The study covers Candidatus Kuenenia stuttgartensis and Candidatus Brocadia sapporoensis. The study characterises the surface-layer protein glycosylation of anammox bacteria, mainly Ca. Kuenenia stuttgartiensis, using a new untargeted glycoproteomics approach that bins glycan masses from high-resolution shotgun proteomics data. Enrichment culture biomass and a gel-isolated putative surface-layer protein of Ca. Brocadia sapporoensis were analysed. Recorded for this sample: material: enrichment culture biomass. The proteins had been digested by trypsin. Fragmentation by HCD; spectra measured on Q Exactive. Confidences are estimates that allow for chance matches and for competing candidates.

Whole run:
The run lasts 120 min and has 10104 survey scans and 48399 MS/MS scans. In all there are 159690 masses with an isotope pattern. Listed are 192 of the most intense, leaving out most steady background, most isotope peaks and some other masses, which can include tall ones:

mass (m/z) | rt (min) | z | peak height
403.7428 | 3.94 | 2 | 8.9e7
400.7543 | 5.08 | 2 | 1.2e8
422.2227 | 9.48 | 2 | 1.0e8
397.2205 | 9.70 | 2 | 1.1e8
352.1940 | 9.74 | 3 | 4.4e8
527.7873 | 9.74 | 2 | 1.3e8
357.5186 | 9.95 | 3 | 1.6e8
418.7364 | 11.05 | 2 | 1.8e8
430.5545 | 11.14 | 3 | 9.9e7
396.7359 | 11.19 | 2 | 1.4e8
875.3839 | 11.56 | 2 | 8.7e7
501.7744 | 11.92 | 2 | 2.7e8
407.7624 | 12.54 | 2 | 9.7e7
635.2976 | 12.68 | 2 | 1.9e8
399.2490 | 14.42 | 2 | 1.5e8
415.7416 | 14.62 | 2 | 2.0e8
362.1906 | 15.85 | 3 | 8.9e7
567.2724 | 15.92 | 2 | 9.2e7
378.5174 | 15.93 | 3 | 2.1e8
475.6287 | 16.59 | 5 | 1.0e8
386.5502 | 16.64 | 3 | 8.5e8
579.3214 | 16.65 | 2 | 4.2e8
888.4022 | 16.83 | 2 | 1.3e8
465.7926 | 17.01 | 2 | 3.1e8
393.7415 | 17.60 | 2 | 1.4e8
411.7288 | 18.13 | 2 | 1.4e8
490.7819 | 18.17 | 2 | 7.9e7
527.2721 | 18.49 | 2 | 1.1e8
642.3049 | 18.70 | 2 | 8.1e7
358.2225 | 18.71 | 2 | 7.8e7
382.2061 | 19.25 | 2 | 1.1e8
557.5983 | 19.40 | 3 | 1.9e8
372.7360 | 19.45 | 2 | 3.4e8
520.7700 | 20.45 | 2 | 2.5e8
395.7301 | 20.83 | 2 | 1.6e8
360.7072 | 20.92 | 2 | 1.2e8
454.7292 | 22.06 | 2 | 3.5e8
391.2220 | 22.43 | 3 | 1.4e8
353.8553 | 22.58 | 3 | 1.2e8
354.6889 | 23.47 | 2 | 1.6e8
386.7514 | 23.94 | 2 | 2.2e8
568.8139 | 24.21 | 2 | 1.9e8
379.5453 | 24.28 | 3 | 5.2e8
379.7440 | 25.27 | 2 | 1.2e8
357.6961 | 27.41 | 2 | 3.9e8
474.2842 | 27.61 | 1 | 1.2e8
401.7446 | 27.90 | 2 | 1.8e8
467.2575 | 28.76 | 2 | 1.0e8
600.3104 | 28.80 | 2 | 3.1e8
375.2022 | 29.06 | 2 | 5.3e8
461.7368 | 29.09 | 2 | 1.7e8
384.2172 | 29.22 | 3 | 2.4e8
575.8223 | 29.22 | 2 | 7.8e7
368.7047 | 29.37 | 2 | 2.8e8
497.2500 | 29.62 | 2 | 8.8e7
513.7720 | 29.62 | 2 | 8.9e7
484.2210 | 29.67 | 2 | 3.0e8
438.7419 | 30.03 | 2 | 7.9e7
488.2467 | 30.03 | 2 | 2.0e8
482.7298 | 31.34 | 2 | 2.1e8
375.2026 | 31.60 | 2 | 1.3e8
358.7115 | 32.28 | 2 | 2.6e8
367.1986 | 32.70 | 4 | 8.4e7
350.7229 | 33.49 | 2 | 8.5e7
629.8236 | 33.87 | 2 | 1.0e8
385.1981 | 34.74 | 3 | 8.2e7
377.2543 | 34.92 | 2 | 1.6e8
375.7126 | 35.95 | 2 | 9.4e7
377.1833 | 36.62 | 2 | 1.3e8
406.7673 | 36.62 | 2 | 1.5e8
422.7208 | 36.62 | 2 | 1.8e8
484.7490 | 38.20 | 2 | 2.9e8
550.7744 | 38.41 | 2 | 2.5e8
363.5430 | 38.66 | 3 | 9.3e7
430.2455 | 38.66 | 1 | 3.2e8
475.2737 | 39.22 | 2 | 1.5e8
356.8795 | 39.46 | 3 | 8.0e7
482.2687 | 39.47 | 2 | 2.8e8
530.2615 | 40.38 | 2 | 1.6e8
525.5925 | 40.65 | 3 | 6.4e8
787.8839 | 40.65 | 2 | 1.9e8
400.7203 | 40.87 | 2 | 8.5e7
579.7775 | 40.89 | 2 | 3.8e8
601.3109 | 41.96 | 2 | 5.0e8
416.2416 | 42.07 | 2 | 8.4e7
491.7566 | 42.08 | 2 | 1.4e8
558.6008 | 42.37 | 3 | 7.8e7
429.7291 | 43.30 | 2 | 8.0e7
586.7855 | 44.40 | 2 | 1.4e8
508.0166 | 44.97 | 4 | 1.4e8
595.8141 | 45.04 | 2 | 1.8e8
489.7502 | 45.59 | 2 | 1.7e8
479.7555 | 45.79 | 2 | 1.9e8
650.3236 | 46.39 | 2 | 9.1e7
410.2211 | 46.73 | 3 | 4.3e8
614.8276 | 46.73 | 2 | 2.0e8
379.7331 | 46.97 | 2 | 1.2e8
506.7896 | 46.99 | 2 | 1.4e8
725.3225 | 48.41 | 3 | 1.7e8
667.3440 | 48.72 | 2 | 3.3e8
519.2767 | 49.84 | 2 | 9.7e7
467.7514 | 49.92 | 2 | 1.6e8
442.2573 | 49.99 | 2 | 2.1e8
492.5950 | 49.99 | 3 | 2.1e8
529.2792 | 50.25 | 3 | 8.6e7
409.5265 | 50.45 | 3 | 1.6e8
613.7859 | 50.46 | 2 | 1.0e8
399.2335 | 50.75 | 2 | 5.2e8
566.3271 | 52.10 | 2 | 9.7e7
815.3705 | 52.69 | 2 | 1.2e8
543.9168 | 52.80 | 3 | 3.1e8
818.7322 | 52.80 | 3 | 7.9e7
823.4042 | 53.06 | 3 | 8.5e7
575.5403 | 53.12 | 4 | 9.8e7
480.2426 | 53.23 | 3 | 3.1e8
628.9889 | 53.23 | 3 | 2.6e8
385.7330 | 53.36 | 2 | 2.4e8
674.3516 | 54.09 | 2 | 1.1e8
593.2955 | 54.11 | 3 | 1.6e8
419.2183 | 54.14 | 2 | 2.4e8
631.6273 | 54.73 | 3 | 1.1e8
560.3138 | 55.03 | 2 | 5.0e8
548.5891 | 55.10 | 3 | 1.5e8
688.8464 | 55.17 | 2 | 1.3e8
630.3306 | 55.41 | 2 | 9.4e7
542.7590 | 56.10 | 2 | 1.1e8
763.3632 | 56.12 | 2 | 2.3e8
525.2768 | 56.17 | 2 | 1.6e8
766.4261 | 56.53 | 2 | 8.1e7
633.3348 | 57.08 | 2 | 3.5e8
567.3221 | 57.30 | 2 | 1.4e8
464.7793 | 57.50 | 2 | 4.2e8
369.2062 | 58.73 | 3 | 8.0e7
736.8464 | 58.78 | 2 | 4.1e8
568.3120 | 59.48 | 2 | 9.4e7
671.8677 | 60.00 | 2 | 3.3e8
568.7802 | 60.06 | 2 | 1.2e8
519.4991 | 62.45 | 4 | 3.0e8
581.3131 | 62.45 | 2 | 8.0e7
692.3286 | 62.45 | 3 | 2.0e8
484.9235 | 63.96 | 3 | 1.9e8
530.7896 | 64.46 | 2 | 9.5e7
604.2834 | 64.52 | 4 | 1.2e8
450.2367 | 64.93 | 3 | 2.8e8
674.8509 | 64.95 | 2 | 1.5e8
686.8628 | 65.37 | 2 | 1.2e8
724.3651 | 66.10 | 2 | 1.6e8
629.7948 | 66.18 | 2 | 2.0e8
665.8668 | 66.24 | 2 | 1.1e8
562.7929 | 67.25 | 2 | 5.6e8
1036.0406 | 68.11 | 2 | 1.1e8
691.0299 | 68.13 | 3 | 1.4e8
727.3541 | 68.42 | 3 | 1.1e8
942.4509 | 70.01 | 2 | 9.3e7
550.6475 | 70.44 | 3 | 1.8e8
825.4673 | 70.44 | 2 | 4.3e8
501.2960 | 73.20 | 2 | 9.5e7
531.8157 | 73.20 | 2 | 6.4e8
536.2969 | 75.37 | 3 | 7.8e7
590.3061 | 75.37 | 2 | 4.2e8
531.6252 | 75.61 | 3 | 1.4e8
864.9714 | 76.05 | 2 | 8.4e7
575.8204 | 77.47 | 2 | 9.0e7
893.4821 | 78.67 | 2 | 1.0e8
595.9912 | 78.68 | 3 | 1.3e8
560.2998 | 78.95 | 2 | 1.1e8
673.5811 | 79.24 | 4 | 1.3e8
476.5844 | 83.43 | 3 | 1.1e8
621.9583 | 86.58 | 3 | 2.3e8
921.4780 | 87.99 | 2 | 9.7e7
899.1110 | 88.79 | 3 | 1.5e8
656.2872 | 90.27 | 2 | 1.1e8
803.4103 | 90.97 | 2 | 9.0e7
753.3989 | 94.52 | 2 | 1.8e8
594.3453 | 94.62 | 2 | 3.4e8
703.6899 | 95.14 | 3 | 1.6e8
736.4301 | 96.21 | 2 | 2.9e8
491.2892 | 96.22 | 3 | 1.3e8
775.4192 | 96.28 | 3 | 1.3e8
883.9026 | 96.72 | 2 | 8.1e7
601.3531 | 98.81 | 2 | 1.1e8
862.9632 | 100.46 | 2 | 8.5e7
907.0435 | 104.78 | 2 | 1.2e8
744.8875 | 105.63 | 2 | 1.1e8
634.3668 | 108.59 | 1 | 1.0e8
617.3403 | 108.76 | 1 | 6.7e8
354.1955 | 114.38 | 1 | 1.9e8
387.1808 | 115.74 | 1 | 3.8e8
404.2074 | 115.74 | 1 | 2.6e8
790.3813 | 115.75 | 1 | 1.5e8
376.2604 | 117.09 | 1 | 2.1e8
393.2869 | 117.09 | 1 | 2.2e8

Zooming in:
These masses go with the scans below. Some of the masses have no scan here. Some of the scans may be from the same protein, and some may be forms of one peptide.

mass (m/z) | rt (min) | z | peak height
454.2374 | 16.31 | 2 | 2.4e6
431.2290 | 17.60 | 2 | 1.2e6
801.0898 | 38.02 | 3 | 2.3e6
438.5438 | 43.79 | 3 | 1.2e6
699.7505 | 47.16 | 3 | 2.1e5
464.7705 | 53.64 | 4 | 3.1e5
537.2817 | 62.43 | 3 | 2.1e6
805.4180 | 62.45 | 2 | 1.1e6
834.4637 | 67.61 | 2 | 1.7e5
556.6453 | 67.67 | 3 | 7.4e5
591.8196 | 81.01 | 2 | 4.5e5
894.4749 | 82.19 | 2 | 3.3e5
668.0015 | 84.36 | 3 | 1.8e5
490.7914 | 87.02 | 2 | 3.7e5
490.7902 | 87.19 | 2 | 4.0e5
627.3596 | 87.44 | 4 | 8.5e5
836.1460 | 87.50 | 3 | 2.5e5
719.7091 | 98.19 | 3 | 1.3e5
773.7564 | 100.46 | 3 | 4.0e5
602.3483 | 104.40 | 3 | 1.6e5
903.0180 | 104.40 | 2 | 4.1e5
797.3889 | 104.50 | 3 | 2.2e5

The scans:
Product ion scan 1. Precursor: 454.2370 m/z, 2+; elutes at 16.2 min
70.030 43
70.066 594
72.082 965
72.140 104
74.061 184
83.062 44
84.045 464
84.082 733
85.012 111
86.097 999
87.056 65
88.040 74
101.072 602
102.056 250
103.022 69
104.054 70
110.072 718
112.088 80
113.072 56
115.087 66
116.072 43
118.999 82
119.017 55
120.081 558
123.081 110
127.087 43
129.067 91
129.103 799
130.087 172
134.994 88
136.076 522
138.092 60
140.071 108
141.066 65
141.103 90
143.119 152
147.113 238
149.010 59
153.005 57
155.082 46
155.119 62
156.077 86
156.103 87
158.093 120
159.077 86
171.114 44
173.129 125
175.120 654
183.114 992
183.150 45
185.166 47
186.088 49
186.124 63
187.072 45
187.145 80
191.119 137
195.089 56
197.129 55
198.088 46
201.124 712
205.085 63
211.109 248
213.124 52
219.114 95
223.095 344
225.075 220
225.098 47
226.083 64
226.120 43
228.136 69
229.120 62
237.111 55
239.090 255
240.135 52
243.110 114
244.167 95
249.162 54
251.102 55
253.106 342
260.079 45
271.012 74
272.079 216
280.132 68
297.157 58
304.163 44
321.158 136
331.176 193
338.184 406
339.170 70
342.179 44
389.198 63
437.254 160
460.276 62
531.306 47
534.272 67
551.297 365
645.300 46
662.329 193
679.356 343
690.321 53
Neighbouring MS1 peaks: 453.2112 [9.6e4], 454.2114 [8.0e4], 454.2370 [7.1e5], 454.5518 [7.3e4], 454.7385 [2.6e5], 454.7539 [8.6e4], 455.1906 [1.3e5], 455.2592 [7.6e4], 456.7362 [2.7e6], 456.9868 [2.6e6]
Sequence: EVQNVYR, probability 98%
From: DNA-directed RNA polymerase subunit beta' (rpoC, Q1Q127, Kuenenia stuttgartiensis)
Ions assigned: 175.120 y1; 338.184 y2; 437.254 y3; 551.297 y4; 679.356 y5; 229.120 b2; 158.093 y1-NH3; 321.158 y2-NH3; 534.272 y4-NH3; 662.329 y5-NH3; 211.109 b2-H2O; 339.170 b3-H2O; 102.056 a1; 201.124 a2; 342.179 internal VQN; 72.082 V immonium; 84.045 E-H2O immonium; 87.056 N immonium; 101.072 Q immonium; 112.088 R-NH3 immonium; 136.076 Y immonium

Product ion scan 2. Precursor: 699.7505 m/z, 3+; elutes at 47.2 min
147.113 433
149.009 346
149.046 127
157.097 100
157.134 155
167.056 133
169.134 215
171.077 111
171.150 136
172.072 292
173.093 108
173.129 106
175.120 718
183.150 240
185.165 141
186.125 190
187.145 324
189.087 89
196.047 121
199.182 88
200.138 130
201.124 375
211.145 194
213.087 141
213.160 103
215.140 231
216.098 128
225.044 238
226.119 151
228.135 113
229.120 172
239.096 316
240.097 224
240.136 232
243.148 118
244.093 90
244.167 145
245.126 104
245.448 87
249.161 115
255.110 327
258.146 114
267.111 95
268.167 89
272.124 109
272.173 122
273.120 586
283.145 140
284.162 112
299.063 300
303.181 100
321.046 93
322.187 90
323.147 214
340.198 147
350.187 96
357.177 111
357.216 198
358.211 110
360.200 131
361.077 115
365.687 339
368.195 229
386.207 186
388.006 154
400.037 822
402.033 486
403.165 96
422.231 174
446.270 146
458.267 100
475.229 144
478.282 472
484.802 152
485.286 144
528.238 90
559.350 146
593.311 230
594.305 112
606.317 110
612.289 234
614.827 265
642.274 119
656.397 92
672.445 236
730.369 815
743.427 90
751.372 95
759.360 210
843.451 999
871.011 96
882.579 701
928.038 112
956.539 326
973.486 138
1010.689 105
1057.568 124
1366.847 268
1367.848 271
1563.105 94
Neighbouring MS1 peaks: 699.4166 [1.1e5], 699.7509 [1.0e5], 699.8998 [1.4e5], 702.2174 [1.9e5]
Sequence: IKDMGGKPSTAKPLLLGITR via the M+1 peak, probability 90%
From: DNA-directed RNA polymerase subunit beta' (rpoC, Q1Q127, Kuenenia stuttgartiensis)
Ions assigned: 175.120 y1; 446.270 y4; 559.350 y5; 672.445 y6; 882.579 y8; 1010.689 y9; 1366.847 y13; 928.038 y18++; 357.216 b3; 186.125 y3-H2O++; 1367.848 y13 M+1

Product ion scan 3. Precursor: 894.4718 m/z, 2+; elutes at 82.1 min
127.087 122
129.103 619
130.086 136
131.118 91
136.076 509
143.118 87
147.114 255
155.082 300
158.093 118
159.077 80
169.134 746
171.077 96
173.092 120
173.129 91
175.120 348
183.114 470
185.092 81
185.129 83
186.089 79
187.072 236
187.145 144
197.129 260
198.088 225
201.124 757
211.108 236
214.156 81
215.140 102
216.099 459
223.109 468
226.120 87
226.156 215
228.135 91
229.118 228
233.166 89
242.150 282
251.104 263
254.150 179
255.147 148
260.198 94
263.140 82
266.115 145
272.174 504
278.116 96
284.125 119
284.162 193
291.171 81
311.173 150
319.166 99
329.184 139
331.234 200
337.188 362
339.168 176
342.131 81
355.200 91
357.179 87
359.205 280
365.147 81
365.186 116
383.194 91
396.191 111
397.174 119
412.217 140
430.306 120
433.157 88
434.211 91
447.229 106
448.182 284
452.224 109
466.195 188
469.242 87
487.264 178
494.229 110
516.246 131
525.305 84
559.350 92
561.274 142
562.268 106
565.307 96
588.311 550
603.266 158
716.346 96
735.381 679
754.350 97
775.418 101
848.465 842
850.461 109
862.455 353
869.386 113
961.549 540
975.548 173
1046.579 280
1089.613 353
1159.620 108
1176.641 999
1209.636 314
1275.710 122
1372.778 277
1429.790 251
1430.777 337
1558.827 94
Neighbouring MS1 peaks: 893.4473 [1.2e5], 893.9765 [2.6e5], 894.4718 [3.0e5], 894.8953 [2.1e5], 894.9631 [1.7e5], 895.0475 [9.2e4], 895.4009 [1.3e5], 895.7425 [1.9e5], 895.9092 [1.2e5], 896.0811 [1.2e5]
Sequence: SYNTLYAISTDEVAIK, probability 90%
From: DNA-directed RNA polymerase subunit beta' (rpoC, Q1Q127, Kuenenia stuttgartiensis)
Ions assigned: 147.114 y1; 260.198 y2; 331.234 y3; 430.306 y4; 559.350 y5; 775.418 y7; 862.455 y8; 975.548 y9; 1046.579 y10; 1209.636 y11; 251.104 b2; 365.147 b3; 466.195 b4; 129.103 y1-H2O; 130.086 y1-NH3; 448.182 b4-H2O; 561.274 b5-H2O; 223.109 a2; 136.076 Y immonium

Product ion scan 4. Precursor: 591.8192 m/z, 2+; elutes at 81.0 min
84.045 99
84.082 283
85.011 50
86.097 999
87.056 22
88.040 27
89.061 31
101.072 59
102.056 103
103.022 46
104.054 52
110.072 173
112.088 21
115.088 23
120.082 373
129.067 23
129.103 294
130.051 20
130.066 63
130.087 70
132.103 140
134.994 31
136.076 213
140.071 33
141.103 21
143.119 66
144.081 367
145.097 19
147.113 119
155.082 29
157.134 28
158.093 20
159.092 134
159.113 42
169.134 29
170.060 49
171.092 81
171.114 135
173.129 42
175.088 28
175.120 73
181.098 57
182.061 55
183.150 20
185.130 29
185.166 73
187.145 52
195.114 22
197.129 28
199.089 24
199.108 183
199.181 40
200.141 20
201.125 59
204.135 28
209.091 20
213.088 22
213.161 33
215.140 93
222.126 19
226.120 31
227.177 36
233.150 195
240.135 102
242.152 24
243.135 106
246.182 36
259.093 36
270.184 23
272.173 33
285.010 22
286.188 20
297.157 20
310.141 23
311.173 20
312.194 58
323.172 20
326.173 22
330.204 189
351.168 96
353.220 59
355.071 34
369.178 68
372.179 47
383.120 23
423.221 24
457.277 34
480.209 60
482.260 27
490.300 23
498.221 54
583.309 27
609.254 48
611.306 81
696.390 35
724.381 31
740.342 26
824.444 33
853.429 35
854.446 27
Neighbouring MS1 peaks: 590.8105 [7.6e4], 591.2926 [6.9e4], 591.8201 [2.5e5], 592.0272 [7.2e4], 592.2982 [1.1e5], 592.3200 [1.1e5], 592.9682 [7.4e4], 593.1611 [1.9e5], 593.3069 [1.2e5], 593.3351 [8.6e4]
Sequence: [-17.0265]-QKEELLEPTL, probability 99%
From: DNA-directed RNA polymerase subunit beta' (rpoC, Q1Q127, Kuenenia stuttgartiensis)
Ions assigned: 132.103 y1; 233.150 y2; 330.204 y3; 240.135 b2; 369.178 b3; 498.221 b4; 611.306 b5; 853.429 b7; 215.140 y2-H2O; 312.194 y3-H2O; 222.126 b2-H2O; 351.168 b3-H2O; 480.209 b4-H2O; 84.045 a1; 583.309 p-NH3++; 372.179 internal EEL; 84.082 K-NH3 immonium; 86.097 L/I immonium; 101.072 Q immonium; 102.056 E immonium

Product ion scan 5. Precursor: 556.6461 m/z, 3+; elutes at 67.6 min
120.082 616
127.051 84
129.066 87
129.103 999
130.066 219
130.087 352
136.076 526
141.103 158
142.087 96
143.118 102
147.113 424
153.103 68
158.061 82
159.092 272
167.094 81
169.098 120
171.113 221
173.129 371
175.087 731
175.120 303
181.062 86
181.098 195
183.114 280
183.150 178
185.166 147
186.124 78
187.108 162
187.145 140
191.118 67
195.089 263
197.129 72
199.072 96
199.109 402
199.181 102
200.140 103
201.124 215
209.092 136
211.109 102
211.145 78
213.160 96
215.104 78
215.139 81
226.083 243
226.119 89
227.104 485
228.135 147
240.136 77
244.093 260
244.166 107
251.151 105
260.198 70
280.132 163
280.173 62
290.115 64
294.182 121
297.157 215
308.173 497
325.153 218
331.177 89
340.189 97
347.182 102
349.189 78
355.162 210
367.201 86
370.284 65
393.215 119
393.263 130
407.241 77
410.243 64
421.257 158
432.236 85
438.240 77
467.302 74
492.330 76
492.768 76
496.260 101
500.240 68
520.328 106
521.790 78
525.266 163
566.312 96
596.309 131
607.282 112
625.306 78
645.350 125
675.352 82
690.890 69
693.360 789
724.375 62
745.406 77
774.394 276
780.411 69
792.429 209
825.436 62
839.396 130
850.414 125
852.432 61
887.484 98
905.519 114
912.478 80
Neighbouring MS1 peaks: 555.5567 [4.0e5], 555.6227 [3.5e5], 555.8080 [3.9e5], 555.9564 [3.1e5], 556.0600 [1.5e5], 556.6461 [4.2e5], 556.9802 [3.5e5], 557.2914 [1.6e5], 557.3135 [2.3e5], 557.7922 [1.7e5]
Sequence: ENVILGHLVPAGTGYK, probability 99%
From: DNA-directed RNA polymerase subunit beta' (rpoC, Q1Q127, Kuenenia stuttgartiensis)
Ions assigned: 147.113 y1; 367.201 y3; 525.266 y5; 596.309 y6; 693.360 y7; 347.182 y7++; 792.429 y8; 905.519 y9; 521.790 y10++; 244.093 b2; 129.103 y1-H2O; 130.087 y1-NH3; 349.189 y3-H2O; 675.352 y7-H2O; 887.484 y9-H2O; 226.083 b2-H2O; 325.153 b3-H2O; 438.240 b4-H2O; 745.406 b7-H2O; 226.119 internal PAG; 308.173 internal LGH; 407.241 internal GHLV; 421.257 internal ILGH; 136.076 Y immonium

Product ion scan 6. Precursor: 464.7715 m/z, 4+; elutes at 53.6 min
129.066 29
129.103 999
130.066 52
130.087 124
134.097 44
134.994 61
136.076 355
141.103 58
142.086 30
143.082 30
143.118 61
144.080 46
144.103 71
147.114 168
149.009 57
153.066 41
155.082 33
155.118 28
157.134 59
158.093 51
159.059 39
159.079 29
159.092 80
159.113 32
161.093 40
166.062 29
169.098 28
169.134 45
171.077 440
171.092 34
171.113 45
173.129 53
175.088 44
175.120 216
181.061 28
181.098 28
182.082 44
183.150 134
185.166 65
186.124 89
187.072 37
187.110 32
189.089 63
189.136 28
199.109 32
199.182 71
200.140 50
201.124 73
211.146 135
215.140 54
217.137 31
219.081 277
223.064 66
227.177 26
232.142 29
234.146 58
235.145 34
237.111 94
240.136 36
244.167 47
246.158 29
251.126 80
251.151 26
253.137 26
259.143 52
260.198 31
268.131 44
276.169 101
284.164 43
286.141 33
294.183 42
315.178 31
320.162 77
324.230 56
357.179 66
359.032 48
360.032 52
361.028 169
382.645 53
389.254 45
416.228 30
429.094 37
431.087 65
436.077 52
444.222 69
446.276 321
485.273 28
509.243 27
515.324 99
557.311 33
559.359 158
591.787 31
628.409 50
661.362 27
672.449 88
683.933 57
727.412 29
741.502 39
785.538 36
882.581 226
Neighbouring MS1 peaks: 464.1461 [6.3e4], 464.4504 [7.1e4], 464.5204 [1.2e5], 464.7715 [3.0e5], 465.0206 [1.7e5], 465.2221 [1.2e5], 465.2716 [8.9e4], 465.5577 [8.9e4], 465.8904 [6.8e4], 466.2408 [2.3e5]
Sequence: DMGGKPSTAKPLLLGITR via the M+1 peak, probability 99%
From: DNA-directed RNA polymerase subunit beta' (rpoC, Q1Q127, Kuenenia stuttgartiensis)
Ions assigned: 175.120 y1; 276.169 y2; 389.254 y3; 446.276 y4; 559.359 y5; 672.449 y6; 785.538 y7; 882.581 y8; 683.933 y13++; 158.093 y1-NH3; 259.143 y2-NH3; 186.124 y3-H2O++; 219.081 a2; 268.131 internal PST-H2O; 286.141 internal PST; 324.230 internal PLL; 357.179 internal PSTA; 485.273 internal PSTAK

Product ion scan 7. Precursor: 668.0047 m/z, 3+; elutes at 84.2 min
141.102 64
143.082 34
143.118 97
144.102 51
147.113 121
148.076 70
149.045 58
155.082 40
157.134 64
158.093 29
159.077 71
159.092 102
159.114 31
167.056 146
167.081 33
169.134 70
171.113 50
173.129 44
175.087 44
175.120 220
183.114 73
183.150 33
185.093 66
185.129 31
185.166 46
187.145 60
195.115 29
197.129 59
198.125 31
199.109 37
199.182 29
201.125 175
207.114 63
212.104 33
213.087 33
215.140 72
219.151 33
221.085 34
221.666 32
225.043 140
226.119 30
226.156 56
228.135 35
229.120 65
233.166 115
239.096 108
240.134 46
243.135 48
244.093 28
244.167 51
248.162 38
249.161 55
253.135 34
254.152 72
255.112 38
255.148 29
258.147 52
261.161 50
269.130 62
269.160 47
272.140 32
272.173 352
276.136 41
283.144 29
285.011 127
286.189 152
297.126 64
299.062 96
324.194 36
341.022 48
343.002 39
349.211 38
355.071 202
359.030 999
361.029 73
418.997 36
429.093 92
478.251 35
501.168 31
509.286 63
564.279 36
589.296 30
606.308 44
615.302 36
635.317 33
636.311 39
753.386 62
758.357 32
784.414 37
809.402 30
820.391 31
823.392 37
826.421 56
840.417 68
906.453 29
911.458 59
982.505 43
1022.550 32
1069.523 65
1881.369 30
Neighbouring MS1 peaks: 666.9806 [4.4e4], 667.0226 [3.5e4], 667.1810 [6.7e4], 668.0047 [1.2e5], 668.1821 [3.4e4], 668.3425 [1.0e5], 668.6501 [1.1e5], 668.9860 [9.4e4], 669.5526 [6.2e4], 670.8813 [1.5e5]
Sequence: ASLQADSFISAASFQETTK, probability 90%
From: DNA-directed RNA polymerase subunit beta' (rpoC, Q1Q127, Kuenenia stuttgartiensis)
Ions assigned: 147.113 y1; 248.162 y2; 349.211 y3; 478.251 y4; 606.308 y5; 753.386 y6; 840.417 y7; 911.458 y8; 982.505 y9; 1069.523 y10; 159.077 b2; 820.391 b8; 589.296 y5-NH3; 823.392 y7-NH3; 254.152 b3-H2O; 244.167 a3

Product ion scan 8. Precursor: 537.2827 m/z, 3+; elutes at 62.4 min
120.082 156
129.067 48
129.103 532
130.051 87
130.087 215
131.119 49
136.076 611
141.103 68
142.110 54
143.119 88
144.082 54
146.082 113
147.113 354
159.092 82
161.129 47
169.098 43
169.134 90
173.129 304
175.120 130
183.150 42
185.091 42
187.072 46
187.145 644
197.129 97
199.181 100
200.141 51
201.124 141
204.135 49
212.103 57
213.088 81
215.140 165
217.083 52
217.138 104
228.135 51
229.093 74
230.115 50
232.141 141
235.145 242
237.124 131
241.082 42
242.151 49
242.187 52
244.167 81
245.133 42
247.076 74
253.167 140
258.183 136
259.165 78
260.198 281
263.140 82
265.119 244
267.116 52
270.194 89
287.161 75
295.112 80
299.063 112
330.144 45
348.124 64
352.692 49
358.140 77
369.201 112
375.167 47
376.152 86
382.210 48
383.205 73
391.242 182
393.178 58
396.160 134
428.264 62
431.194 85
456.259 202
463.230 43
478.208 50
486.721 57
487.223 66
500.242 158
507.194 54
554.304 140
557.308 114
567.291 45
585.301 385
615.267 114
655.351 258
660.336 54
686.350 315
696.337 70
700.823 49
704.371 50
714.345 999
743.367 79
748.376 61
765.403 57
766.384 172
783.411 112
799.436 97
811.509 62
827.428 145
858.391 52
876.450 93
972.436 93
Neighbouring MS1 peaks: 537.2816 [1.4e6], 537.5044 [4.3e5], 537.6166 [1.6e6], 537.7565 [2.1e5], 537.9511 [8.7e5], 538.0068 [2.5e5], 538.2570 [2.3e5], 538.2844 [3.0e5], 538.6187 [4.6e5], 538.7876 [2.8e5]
Sequence: IRGEEELQTYMLK, probability 99%
From: DNA-directed RNA polymerase subunit beta' (rpoC, Q1Q127, Kuenenia stuttgartiensis)
Ions assigned: 147.113 y1; 260.198 y2; 391.242 y3; 554.304 y4; 655.351 y5; 783.411 y6; 270.194 b2; 456.259 b4; 585.301 b5; 714.345 b6; 827.428 b7; 129.103 y1-H2O; 130.087 y1-NH3; 242.187 y2-H2O; 765.403 y6-H2O; 766.384 y6-NH3; 383.205 y6-H2O++; 253.167 b2-NH3; 567.291 b5-H2O; 696.337 b6-H2O; 428.264 a4; 557.308 a5; 686.350 a6; 799.436 a7; 375.167 internal QTY-H2O; 393.178 internal QTY; 396.160 internal TYM; 136.076 Y immonium

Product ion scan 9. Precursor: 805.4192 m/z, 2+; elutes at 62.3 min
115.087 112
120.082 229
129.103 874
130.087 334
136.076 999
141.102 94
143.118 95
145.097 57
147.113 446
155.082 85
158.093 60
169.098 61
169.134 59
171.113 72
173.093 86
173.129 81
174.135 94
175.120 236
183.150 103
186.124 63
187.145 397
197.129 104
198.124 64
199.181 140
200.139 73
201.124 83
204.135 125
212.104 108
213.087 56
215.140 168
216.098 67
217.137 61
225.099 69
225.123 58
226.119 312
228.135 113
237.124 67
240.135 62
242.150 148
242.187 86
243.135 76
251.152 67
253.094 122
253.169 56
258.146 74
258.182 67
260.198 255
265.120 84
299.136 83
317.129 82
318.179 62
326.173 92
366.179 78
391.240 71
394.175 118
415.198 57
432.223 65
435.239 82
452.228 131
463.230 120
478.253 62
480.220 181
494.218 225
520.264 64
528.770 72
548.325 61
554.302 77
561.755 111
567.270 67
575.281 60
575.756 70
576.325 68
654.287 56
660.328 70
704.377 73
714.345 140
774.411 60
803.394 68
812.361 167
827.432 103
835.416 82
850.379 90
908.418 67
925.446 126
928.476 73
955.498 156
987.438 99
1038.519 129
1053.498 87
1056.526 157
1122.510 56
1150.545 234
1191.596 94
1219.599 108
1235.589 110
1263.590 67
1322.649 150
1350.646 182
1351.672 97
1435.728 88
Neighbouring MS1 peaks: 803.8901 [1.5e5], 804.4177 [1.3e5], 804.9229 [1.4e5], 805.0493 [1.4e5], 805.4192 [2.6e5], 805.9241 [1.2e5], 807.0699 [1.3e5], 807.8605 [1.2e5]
The same neutral mass as scan 8, in a different charge state and at about the same time. The peaks in common include that scan's b6, b7, y1, y2, y3 and y4.
Sequence: IRGEEELQTYMLK, probability 99%
From: DNA-directed RNA polymerase subunit beta' (rpoC, Q1Q127, Kuenenia stuttgartiensis)
Ions assigned: 147.113 y1; 260.198 y2; 391.240 y3; 554.302 y4; 714.345 b6; 827.432 b7; 955.498 b8; 478.253 b8++; 1056.526 b9; 528.770 b9++; 1219.599 b10; 1350.646 b11; 129.103 y1-H2O; 130.087 y1-NH3; 242.187 y2-H2O; 1322.649 y11-H2O; 253.169 b2-NH3; 1038.519 b9-H2O; 520.264 b9-NH3++; 136.076 Y immonium

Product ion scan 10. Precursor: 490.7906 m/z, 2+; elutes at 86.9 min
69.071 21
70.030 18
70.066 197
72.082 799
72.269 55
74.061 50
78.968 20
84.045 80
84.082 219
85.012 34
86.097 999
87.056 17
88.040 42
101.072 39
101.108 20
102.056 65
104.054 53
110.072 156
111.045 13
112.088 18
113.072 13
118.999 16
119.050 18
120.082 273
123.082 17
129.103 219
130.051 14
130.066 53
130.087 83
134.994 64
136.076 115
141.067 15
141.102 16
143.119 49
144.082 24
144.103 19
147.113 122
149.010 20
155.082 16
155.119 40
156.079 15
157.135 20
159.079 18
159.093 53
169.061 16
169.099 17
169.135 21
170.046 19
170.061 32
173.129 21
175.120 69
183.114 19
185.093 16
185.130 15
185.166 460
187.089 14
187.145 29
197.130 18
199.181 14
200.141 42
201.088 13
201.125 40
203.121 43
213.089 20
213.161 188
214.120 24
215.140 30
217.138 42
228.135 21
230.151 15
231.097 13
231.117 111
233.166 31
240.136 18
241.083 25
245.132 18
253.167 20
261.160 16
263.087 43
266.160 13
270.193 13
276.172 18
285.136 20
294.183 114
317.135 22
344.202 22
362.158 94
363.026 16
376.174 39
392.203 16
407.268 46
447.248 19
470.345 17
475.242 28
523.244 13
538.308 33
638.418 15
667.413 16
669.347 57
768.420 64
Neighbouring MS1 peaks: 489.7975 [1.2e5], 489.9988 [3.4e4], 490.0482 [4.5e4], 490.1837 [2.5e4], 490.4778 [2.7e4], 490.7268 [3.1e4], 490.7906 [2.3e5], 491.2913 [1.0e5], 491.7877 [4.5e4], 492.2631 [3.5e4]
Sequence: VLVMMLFK, probability 99%
From: Translation initiation factor IF-3 (infC, Q1Q400, Kuenenia stuttgartiensis)
Ions assigned: 147.113 y1; 294.183 y2; 407.268 y3; 538.308 y4; 669.347 y5; 768.420 y6; 213.161 b2; 129.103 y1-H2O; 130.087 y1-NH3; 276.172 y2-H2O; 185.166 a2; 203.121 internal VM-CO; 217.138 internal ML-CO; 231.117 internal VM; 233.166 internal LF-CO; 245.132 internal ML; 261.160 internal LF; 263.087 internal MM; 344.202 internal LVM; 362.158 internal VMM; 376.174 internal MML; 392.203 internal MLF; 475.242 internal LVMM; 523.244 internal MMLF; 72.082 V immonium; 84.082 K-NH3 immonium; 86.097 L/I immonium; 101.108 K immonium; 104.054 M immonium; 120.082 F immonium

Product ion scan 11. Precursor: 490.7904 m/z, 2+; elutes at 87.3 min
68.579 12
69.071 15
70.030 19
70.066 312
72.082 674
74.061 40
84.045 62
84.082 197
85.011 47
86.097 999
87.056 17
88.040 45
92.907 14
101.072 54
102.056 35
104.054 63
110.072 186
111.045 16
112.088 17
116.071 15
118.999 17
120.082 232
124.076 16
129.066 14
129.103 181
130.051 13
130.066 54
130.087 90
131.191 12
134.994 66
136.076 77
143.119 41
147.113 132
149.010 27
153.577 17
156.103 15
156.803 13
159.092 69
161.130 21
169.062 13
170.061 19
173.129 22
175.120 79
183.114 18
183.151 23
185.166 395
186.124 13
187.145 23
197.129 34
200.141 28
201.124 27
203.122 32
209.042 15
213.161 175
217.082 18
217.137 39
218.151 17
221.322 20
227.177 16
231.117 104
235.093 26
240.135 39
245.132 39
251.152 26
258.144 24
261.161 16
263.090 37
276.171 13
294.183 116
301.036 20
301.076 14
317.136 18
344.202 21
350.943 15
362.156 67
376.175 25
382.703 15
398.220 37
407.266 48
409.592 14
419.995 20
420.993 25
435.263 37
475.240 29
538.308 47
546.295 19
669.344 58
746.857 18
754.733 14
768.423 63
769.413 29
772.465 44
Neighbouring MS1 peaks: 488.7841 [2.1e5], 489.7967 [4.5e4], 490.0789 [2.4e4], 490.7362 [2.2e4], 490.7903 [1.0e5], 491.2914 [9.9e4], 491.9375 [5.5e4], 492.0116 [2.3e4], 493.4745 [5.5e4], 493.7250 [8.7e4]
Same precursor as scan 10 and at about the same time. Recurring here: scan 10's b2, y1, y2, y3, y4, y5 and y6.
Sequence: VLVMMLFK, probability 99%
From: Translation initiation factor IF-3 (infC, Q1Q400, Kuenenia stuttgartiensis)
Ions assigned: 147.113 y1; 294.183 y2; 407.266 y3; 538.308 y4; 669.344 y5; 768.423 y6; 213.161 b2; 129.103 y1-H2O; 130.087 y1-NH3; 276.171 y2-H2O; 185.166 a2; 203.122 internal VM-CO; 217.137 internal ML-CO; 231.117 internal VM; 235.093 internal MM-CO; 245.132 internal ML; 261.161 internal LF; 263.090 internal MM; 344.202 internal LVM; 362.156 internal VMM; 376.175 internal MML; 475.240 internal LVMM; 72.082 V immonium; 84.082 K-NH3 immonium; 86.097 L/I immonium; 104.054 M immonium; 120.082 F immonium

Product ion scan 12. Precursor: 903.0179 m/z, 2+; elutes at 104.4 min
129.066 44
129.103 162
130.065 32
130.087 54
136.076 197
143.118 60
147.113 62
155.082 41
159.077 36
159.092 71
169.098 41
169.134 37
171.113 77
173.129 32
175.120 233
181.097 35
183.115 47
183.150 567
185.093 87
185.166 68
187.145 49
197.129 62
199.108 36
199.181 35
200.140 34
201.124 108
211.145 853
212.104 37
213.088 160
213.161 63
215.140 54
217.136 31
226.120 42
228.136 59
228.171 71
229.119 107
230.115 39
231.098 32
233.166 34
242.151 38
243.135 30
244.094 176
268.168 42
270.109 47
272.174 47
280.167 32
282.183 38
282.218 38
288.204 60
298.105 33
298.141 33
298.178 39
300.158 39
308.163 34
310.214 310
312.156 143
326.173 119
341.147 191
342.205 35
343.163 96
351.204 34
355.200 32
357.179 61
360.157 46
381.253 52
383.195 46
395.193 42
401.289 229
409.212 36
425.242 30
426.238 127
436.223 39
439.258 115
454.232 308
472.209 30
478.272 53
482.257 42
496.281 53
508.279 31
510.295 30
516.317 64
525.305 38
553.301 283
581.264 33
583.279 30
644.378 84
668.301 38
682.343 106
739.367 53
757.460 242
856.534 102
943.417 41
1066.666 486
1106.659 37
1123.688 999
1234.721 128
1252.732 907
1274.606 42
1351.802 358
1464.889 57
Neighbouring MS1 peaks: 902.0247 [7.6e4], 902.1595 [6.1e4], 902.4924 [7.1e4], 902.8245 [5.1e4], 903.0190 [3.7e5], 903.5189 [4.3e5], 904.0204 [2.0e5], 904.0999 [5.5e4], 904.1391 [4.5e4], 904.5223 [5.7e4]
Sequence: AGDPLVEGPLVLQDILR, probability 99%
From: DNA-directed RNA polymerase subunit beta' (rpoC, Q1Q127, Kuenenia stuttgartiensis)
Ions assigned: 175.120 y1; 288.204 y2; 401.289 y3; 516.317 y4; 644.378 y5; 757.460 y6; 856.534 y7; 1066.666 y9; 1123.688 y10; 1252.732 y11; 1351.802 y12; 1464.889 y13; 129.066 b2; 244.094 b3; 341.147 b4; 454.232 b5; 553.301 b6; 682.343 b7; 739.367 b8; 1106.659 y10-NH3; 1234.721 y11-H2O; 436.223 b5-H2O; 426.238 a5; 525.305 a6; 155.082 internal GP; 183.150 internal PL-CO; 185.093 internal DP-CO; 185.166 internal LV-CO; 201.124 internal VE-CO; 211.145 internal PL; 213.088 internal DP; 213.161 internal LV; 229.119 internal VE; 242.151 internal LQ; 268.168 internal GPL; 270.109 internal GDP; 310.214 internal PLV; 326.173 internal DPL; 342.205 internal LVE; 357.179 internal LQD; 383.195 internal GDPL; 425.242 internal DPLV; 439.258 internal PLVE; 496.281 internal PLVEG

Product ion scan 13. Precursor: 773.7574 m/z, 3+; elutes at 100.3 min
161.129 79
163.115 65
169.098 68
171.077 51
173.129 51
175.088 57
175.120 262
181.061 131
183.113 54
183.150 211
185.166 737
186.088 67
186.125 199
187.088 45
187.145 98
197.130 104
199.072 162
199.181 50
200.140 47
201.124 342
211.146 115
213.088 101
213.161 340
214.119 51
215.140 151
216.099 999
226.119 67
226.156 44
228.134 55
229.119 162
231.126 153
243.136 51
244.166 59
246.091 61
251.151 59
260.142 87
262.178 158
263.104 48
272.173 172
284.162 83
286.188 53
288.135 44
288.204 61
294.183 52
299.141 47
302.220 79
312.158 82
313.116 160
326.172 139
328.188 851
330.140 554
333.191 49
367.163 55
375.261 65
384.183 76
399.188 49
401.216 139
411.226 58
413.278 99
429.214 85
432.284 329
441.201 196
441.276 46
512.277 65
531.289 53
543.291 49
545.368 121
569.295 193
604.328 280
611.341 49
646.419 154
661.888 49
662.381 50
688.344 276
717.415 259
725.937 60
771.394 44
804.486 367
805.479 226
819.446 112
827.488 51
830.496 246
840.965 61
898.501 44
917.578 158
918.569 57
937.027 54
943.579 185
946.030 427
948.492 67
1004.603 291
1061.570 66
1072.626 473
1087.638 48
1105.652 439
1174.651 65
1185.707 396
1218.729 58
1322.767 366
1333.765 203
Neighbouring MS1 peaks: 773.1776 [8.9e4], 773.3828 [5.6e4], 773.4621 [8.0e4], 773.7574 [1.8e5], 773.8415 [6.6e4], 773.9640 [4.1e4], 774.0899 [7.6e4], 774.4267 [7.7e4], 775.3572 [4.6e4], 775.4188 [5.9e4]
Sequence: SQNVPIDDKHIEIIIGQMLR, probability 99%
From: DNA-directed RNA polymerase subunit beta' (rpoC, Q1Q127, Kuenenia stuttgartiensis)
Ions assigned: 175.120 y1; 288.204 y2; 604.328 y5; 717.415 y6; 830.496 y7; 943.579 y8; 1072.626 y9; 1185.707 y10; 1322.767 y11; 661.888 y11++; 725.937 y12++; 840.965 y14++; 946.030 y16++; 216.099 b2; 330.140 b3; 429.214 b4; 937.027 y16-H2O++; 199.072 b2-NH3; 313.116 b3-NH3; 401.216 a4; 326.172 internal PID; 441.201 internal PIDD; 569.295 internal PIDDK

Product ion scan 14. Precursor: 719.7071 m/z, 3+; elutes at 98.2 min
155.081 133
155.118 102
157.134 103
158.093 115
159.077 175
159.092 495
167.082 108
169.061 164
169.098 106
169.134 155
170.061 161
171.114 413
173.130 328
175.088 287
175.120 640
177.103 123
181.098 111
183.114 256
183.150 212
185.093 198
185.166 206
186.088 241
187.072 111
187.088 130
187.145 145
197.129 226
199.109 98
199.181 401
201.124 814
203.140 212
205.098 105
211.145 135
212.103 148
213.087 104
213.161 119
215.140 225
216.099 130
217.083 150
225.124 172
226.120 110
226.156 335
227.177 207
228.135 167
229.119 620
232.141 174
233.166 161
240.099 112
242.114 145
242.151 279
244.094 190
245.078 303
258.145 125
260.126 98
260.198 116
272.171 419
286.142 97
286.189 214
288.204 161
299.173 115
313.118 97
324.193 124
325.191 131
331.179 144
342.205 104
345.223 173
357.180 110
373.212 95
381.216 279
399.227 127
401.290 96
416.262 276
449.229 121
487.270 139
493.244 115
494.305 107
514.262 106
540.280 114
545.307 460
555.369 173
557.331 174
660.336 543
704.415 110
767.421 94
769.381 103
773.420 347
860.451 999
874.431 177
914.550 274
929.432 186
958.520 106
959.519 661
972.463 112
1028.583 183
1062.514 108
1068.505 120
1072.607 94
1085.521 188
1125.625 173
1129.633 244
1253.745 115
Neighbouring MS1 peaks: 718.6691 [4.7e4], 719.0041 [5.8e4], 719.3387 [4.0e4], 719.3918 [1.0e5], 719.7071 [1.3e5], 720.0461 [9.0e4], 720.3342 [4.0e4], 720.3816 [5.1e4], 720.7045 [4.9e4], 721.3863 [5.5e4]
Sequence: LIDENSEQVGIVSIDEALGR, probability 99%
From: Translation initiation factor IF-3 (infC, Q1Q400, Kuenenia stuttgartiensis)
Ions assigned: 175.120 y1; 232.141 y2; 345.223 y3; 416.262 y4; 545.307 y5; 660.336 y6; 773.420 y7; 860.451 y8; 959.519 y9; 1072.607 y10; 1129.633 y11; 227.177 b2; 342.205 b3; 929.432 b8; 1085.521 b10; 158.093 y1-NH3; 324.193 b3-H2O; 1068.505 b10-NH3; 199.181 a2; 242.151 internal ALG; 357.180 internal EQV

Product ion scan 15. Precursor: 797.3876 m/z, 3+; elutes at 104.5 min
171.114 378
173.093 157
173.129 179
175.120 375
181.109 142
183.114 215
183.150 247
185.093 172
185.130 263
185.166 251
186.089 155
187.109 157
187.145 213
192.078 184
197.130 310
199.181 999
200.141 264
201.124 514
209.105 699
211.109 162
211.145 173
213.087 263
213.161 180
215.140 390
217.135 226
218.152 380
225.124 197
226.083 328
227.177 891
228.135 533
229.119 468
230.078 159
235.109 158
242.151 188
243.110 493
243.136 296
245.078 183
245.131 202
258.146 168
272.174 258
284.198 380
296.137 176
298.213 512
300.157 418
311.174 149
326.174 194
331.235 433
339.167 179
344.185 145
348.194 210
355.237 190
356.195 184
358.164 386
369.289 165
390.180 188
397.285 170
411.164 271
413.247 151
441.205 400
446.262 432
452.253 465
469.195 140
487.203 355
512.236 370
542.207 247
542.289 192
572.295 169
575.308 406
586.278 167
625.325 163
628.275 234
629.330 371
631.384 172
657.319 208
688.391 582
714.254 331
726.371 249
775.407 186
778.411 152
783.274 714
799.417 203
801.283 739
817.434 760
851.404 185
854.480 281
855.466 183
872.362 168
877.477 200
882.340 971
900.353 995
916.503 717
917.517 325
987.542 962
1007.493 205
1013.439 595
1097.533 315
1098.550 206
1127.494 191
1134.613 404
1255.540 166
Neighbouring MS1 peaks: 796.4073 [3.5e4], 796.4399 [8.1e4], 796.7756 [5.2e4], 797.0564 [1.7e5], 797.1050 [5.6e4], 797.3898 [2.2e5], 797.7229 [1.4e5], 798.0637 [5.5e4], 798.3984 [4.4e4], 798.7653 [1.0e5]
Sequence: AHSDMGDSVLNQFAVELEDIAK via the M+1 peak, probability 99%
From: Translation initiation factor IF-3 (infC, Q1Q400, Kuenenia stuttgartiensis)
Ions assigned: 218.152 y2; 331.235 y3; 446.262 y4; 575.308 y5; 688.391 y6; 817.434 y7; 916.503 y8; 987.542 y9; 1134.613 y10; 209.105 b2; 296.137 b3; 411.164 b4; 542.207 b5; 714.254 b7; 801.283 b8; 900.353 b9; 1013.439 b10; 1127.494 b11; 1255.540 b12; 628.275 b12++; 200.141 y2-H2O; 201.124 y2-NH3; 799.417 y7-H2O; 783.274 b8-H2O; 882.340 b9-H2O; 181.109 a2; 872.362 a9; 300.157 internal AVE; 356.195 internal LNQ; 358.164 internal LED; 390.180 internal NQF; 487.203 internal ELED

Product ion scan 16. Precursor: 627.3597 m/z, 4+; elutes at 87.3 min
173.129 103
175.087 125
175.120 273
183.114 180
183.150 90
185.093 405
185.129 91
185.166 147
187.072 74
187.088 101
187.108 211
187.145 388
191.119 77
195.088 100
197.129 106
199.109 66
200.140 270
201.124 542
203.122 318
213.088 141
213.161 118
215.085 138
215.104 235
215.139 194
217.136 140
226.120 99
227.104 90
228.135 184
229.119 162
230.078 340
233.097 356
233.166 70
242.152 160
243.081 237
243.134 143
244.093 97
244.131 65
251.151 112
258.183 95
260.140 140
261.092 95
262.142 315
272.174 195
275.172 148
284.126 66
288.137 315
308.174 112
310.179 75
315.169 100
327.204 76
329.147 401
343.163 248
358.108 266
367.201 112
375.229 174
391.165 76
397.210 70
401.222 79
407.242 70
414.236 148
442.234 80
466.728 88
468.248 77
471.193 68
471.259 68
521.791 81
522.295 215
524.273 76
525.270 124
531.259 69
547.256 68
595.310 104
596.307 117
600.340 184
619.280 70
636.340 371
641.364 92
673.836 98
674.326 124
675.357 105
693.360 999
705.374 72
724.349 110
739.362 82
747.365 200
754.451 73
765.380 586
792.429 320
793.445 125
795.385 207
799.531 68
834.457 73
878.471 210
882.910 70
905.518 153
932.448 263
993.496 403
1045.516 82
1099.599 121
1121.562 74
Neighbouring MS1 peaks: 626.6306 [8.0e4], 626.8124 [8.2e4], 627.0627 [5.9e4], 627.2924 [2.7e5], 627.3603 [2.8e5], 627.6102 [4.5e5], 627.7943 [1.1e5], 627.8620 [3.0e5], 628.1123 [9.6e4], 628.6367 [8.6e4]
Compared with scan 5, this peptide measures about 838.49 Da heavier. The peaks in common include scan 5's y3, y5, y6, y7, y8, y9 and y10++.
Sequence: VDNLVGLKENVILGHLVPAGTGYK, probability 99%
From: DNA-directed RNA polymerase subunit beta' (rpoC, Q1Q127, Kuenenia stuttgartiensis)
Ions assigned: 310.179 y2; 367.201 y3; 468.248 y4; 525.270 y5; 596.307 y6; 693.360 y7; 792.429 y8; 905.518 y9; 521.791 y10++; 1099.599 y11; 834.457 y16++; 215.104 b2; 329.147 b3; 442.234 b4; 524.273 b5-NH3; 187.108 a2; 414.236 a4; 226.120 internal PAG; 308.174 internal LGH; 327.204 internal NLV; 343.163 internal DNL; 407.242 internal GHLV; 471.259 internal KENV; 547.256 internal PAGTGY
Probable second peptide in the scan: EMDLENFLDK/2 at m/z 627.29, with 261.092 b2; 262.142 y2; 375.229 y3; 522.295 y4; 636.340 y5; 765.380 y6; 878.471 y7; 993.496 y8

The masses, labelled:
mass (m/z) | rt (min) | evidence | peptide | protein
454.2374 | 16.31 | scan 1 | EVQNVYR | rpoC
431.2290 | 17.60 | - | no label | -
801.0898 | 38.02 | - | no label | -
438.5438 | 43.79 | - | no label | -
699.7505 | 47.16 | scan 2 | IKDMGGKPSTAKPLLLGITR via the M+1 peak | rpoC
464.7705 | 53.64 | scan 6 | DMGGKPSTAKPLLLGITR via the M+1 peak | rpoC
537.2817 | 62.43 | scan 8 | IRGEEELQTYMLK | rpoC
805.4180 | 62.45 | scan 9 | IRGEEELQTYMLK | rpoC
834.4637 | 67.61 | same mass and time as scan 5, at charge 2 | ENVILGHLVPAGTGYK | rpoC
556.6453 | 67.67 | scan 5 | ENVILGHLVPAGTGYK | rpoC
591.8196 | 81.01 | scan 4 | [-17.0265]-QKEELLEPTL | rpoC
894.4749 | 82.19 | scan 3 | SYNTLYAISTDEVAIK | rpoC
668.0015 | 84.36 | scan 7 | ASLQADSFISAASFQETTK | rpoC
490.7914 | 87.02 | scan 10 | VLVMMLFK | infC
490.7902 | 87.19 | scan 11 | VLVMMLFK | infC
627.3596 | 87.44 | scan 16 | VDNLVGLKENVILGHLVPAGTGYK | rpoC
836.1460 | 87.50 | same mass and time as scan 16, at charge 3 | VDNLVGLKENVILGHLVPAGTGYK | rpoC
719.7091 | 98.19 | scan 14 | LIDENSEQVGIVSIDEALGR | infC
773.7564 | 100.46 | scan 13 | SQNVPIDDKHIEIIIGQMLR | rpoC
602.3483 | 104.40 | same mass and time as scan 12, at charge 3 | AGDPLVEGPLVLQDILR | rpoC
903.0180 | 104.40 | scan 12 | AGDPLVEGPLVLQDILR | rpoC
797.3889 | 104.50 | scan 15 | AHSDMGDSVLNQFAVELEDIAK via the M+1 peak | infC

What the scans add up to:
- Scans 1, 2, 3, 4, 5, 6, 7, 8, 9, 12, 13 and 16: 11 peptides of DNA-directed RNA polymerase subunit beta' (rpoC, Q1Q127, Kuenenia stuttgartiensis). These scans cover residues 1181-1237, 1267-1305, 1316-1355 and 1360-1369 of its 1369 residues.
- Scans 10, 11, 14 and 15: 3 peptides of Translation initiation factor IF-3 (infC, Q1Q400, Kuenenia stuttgartiensis). These scans cover residues 3-22, 98-105 and 110-131 of its 150 residues.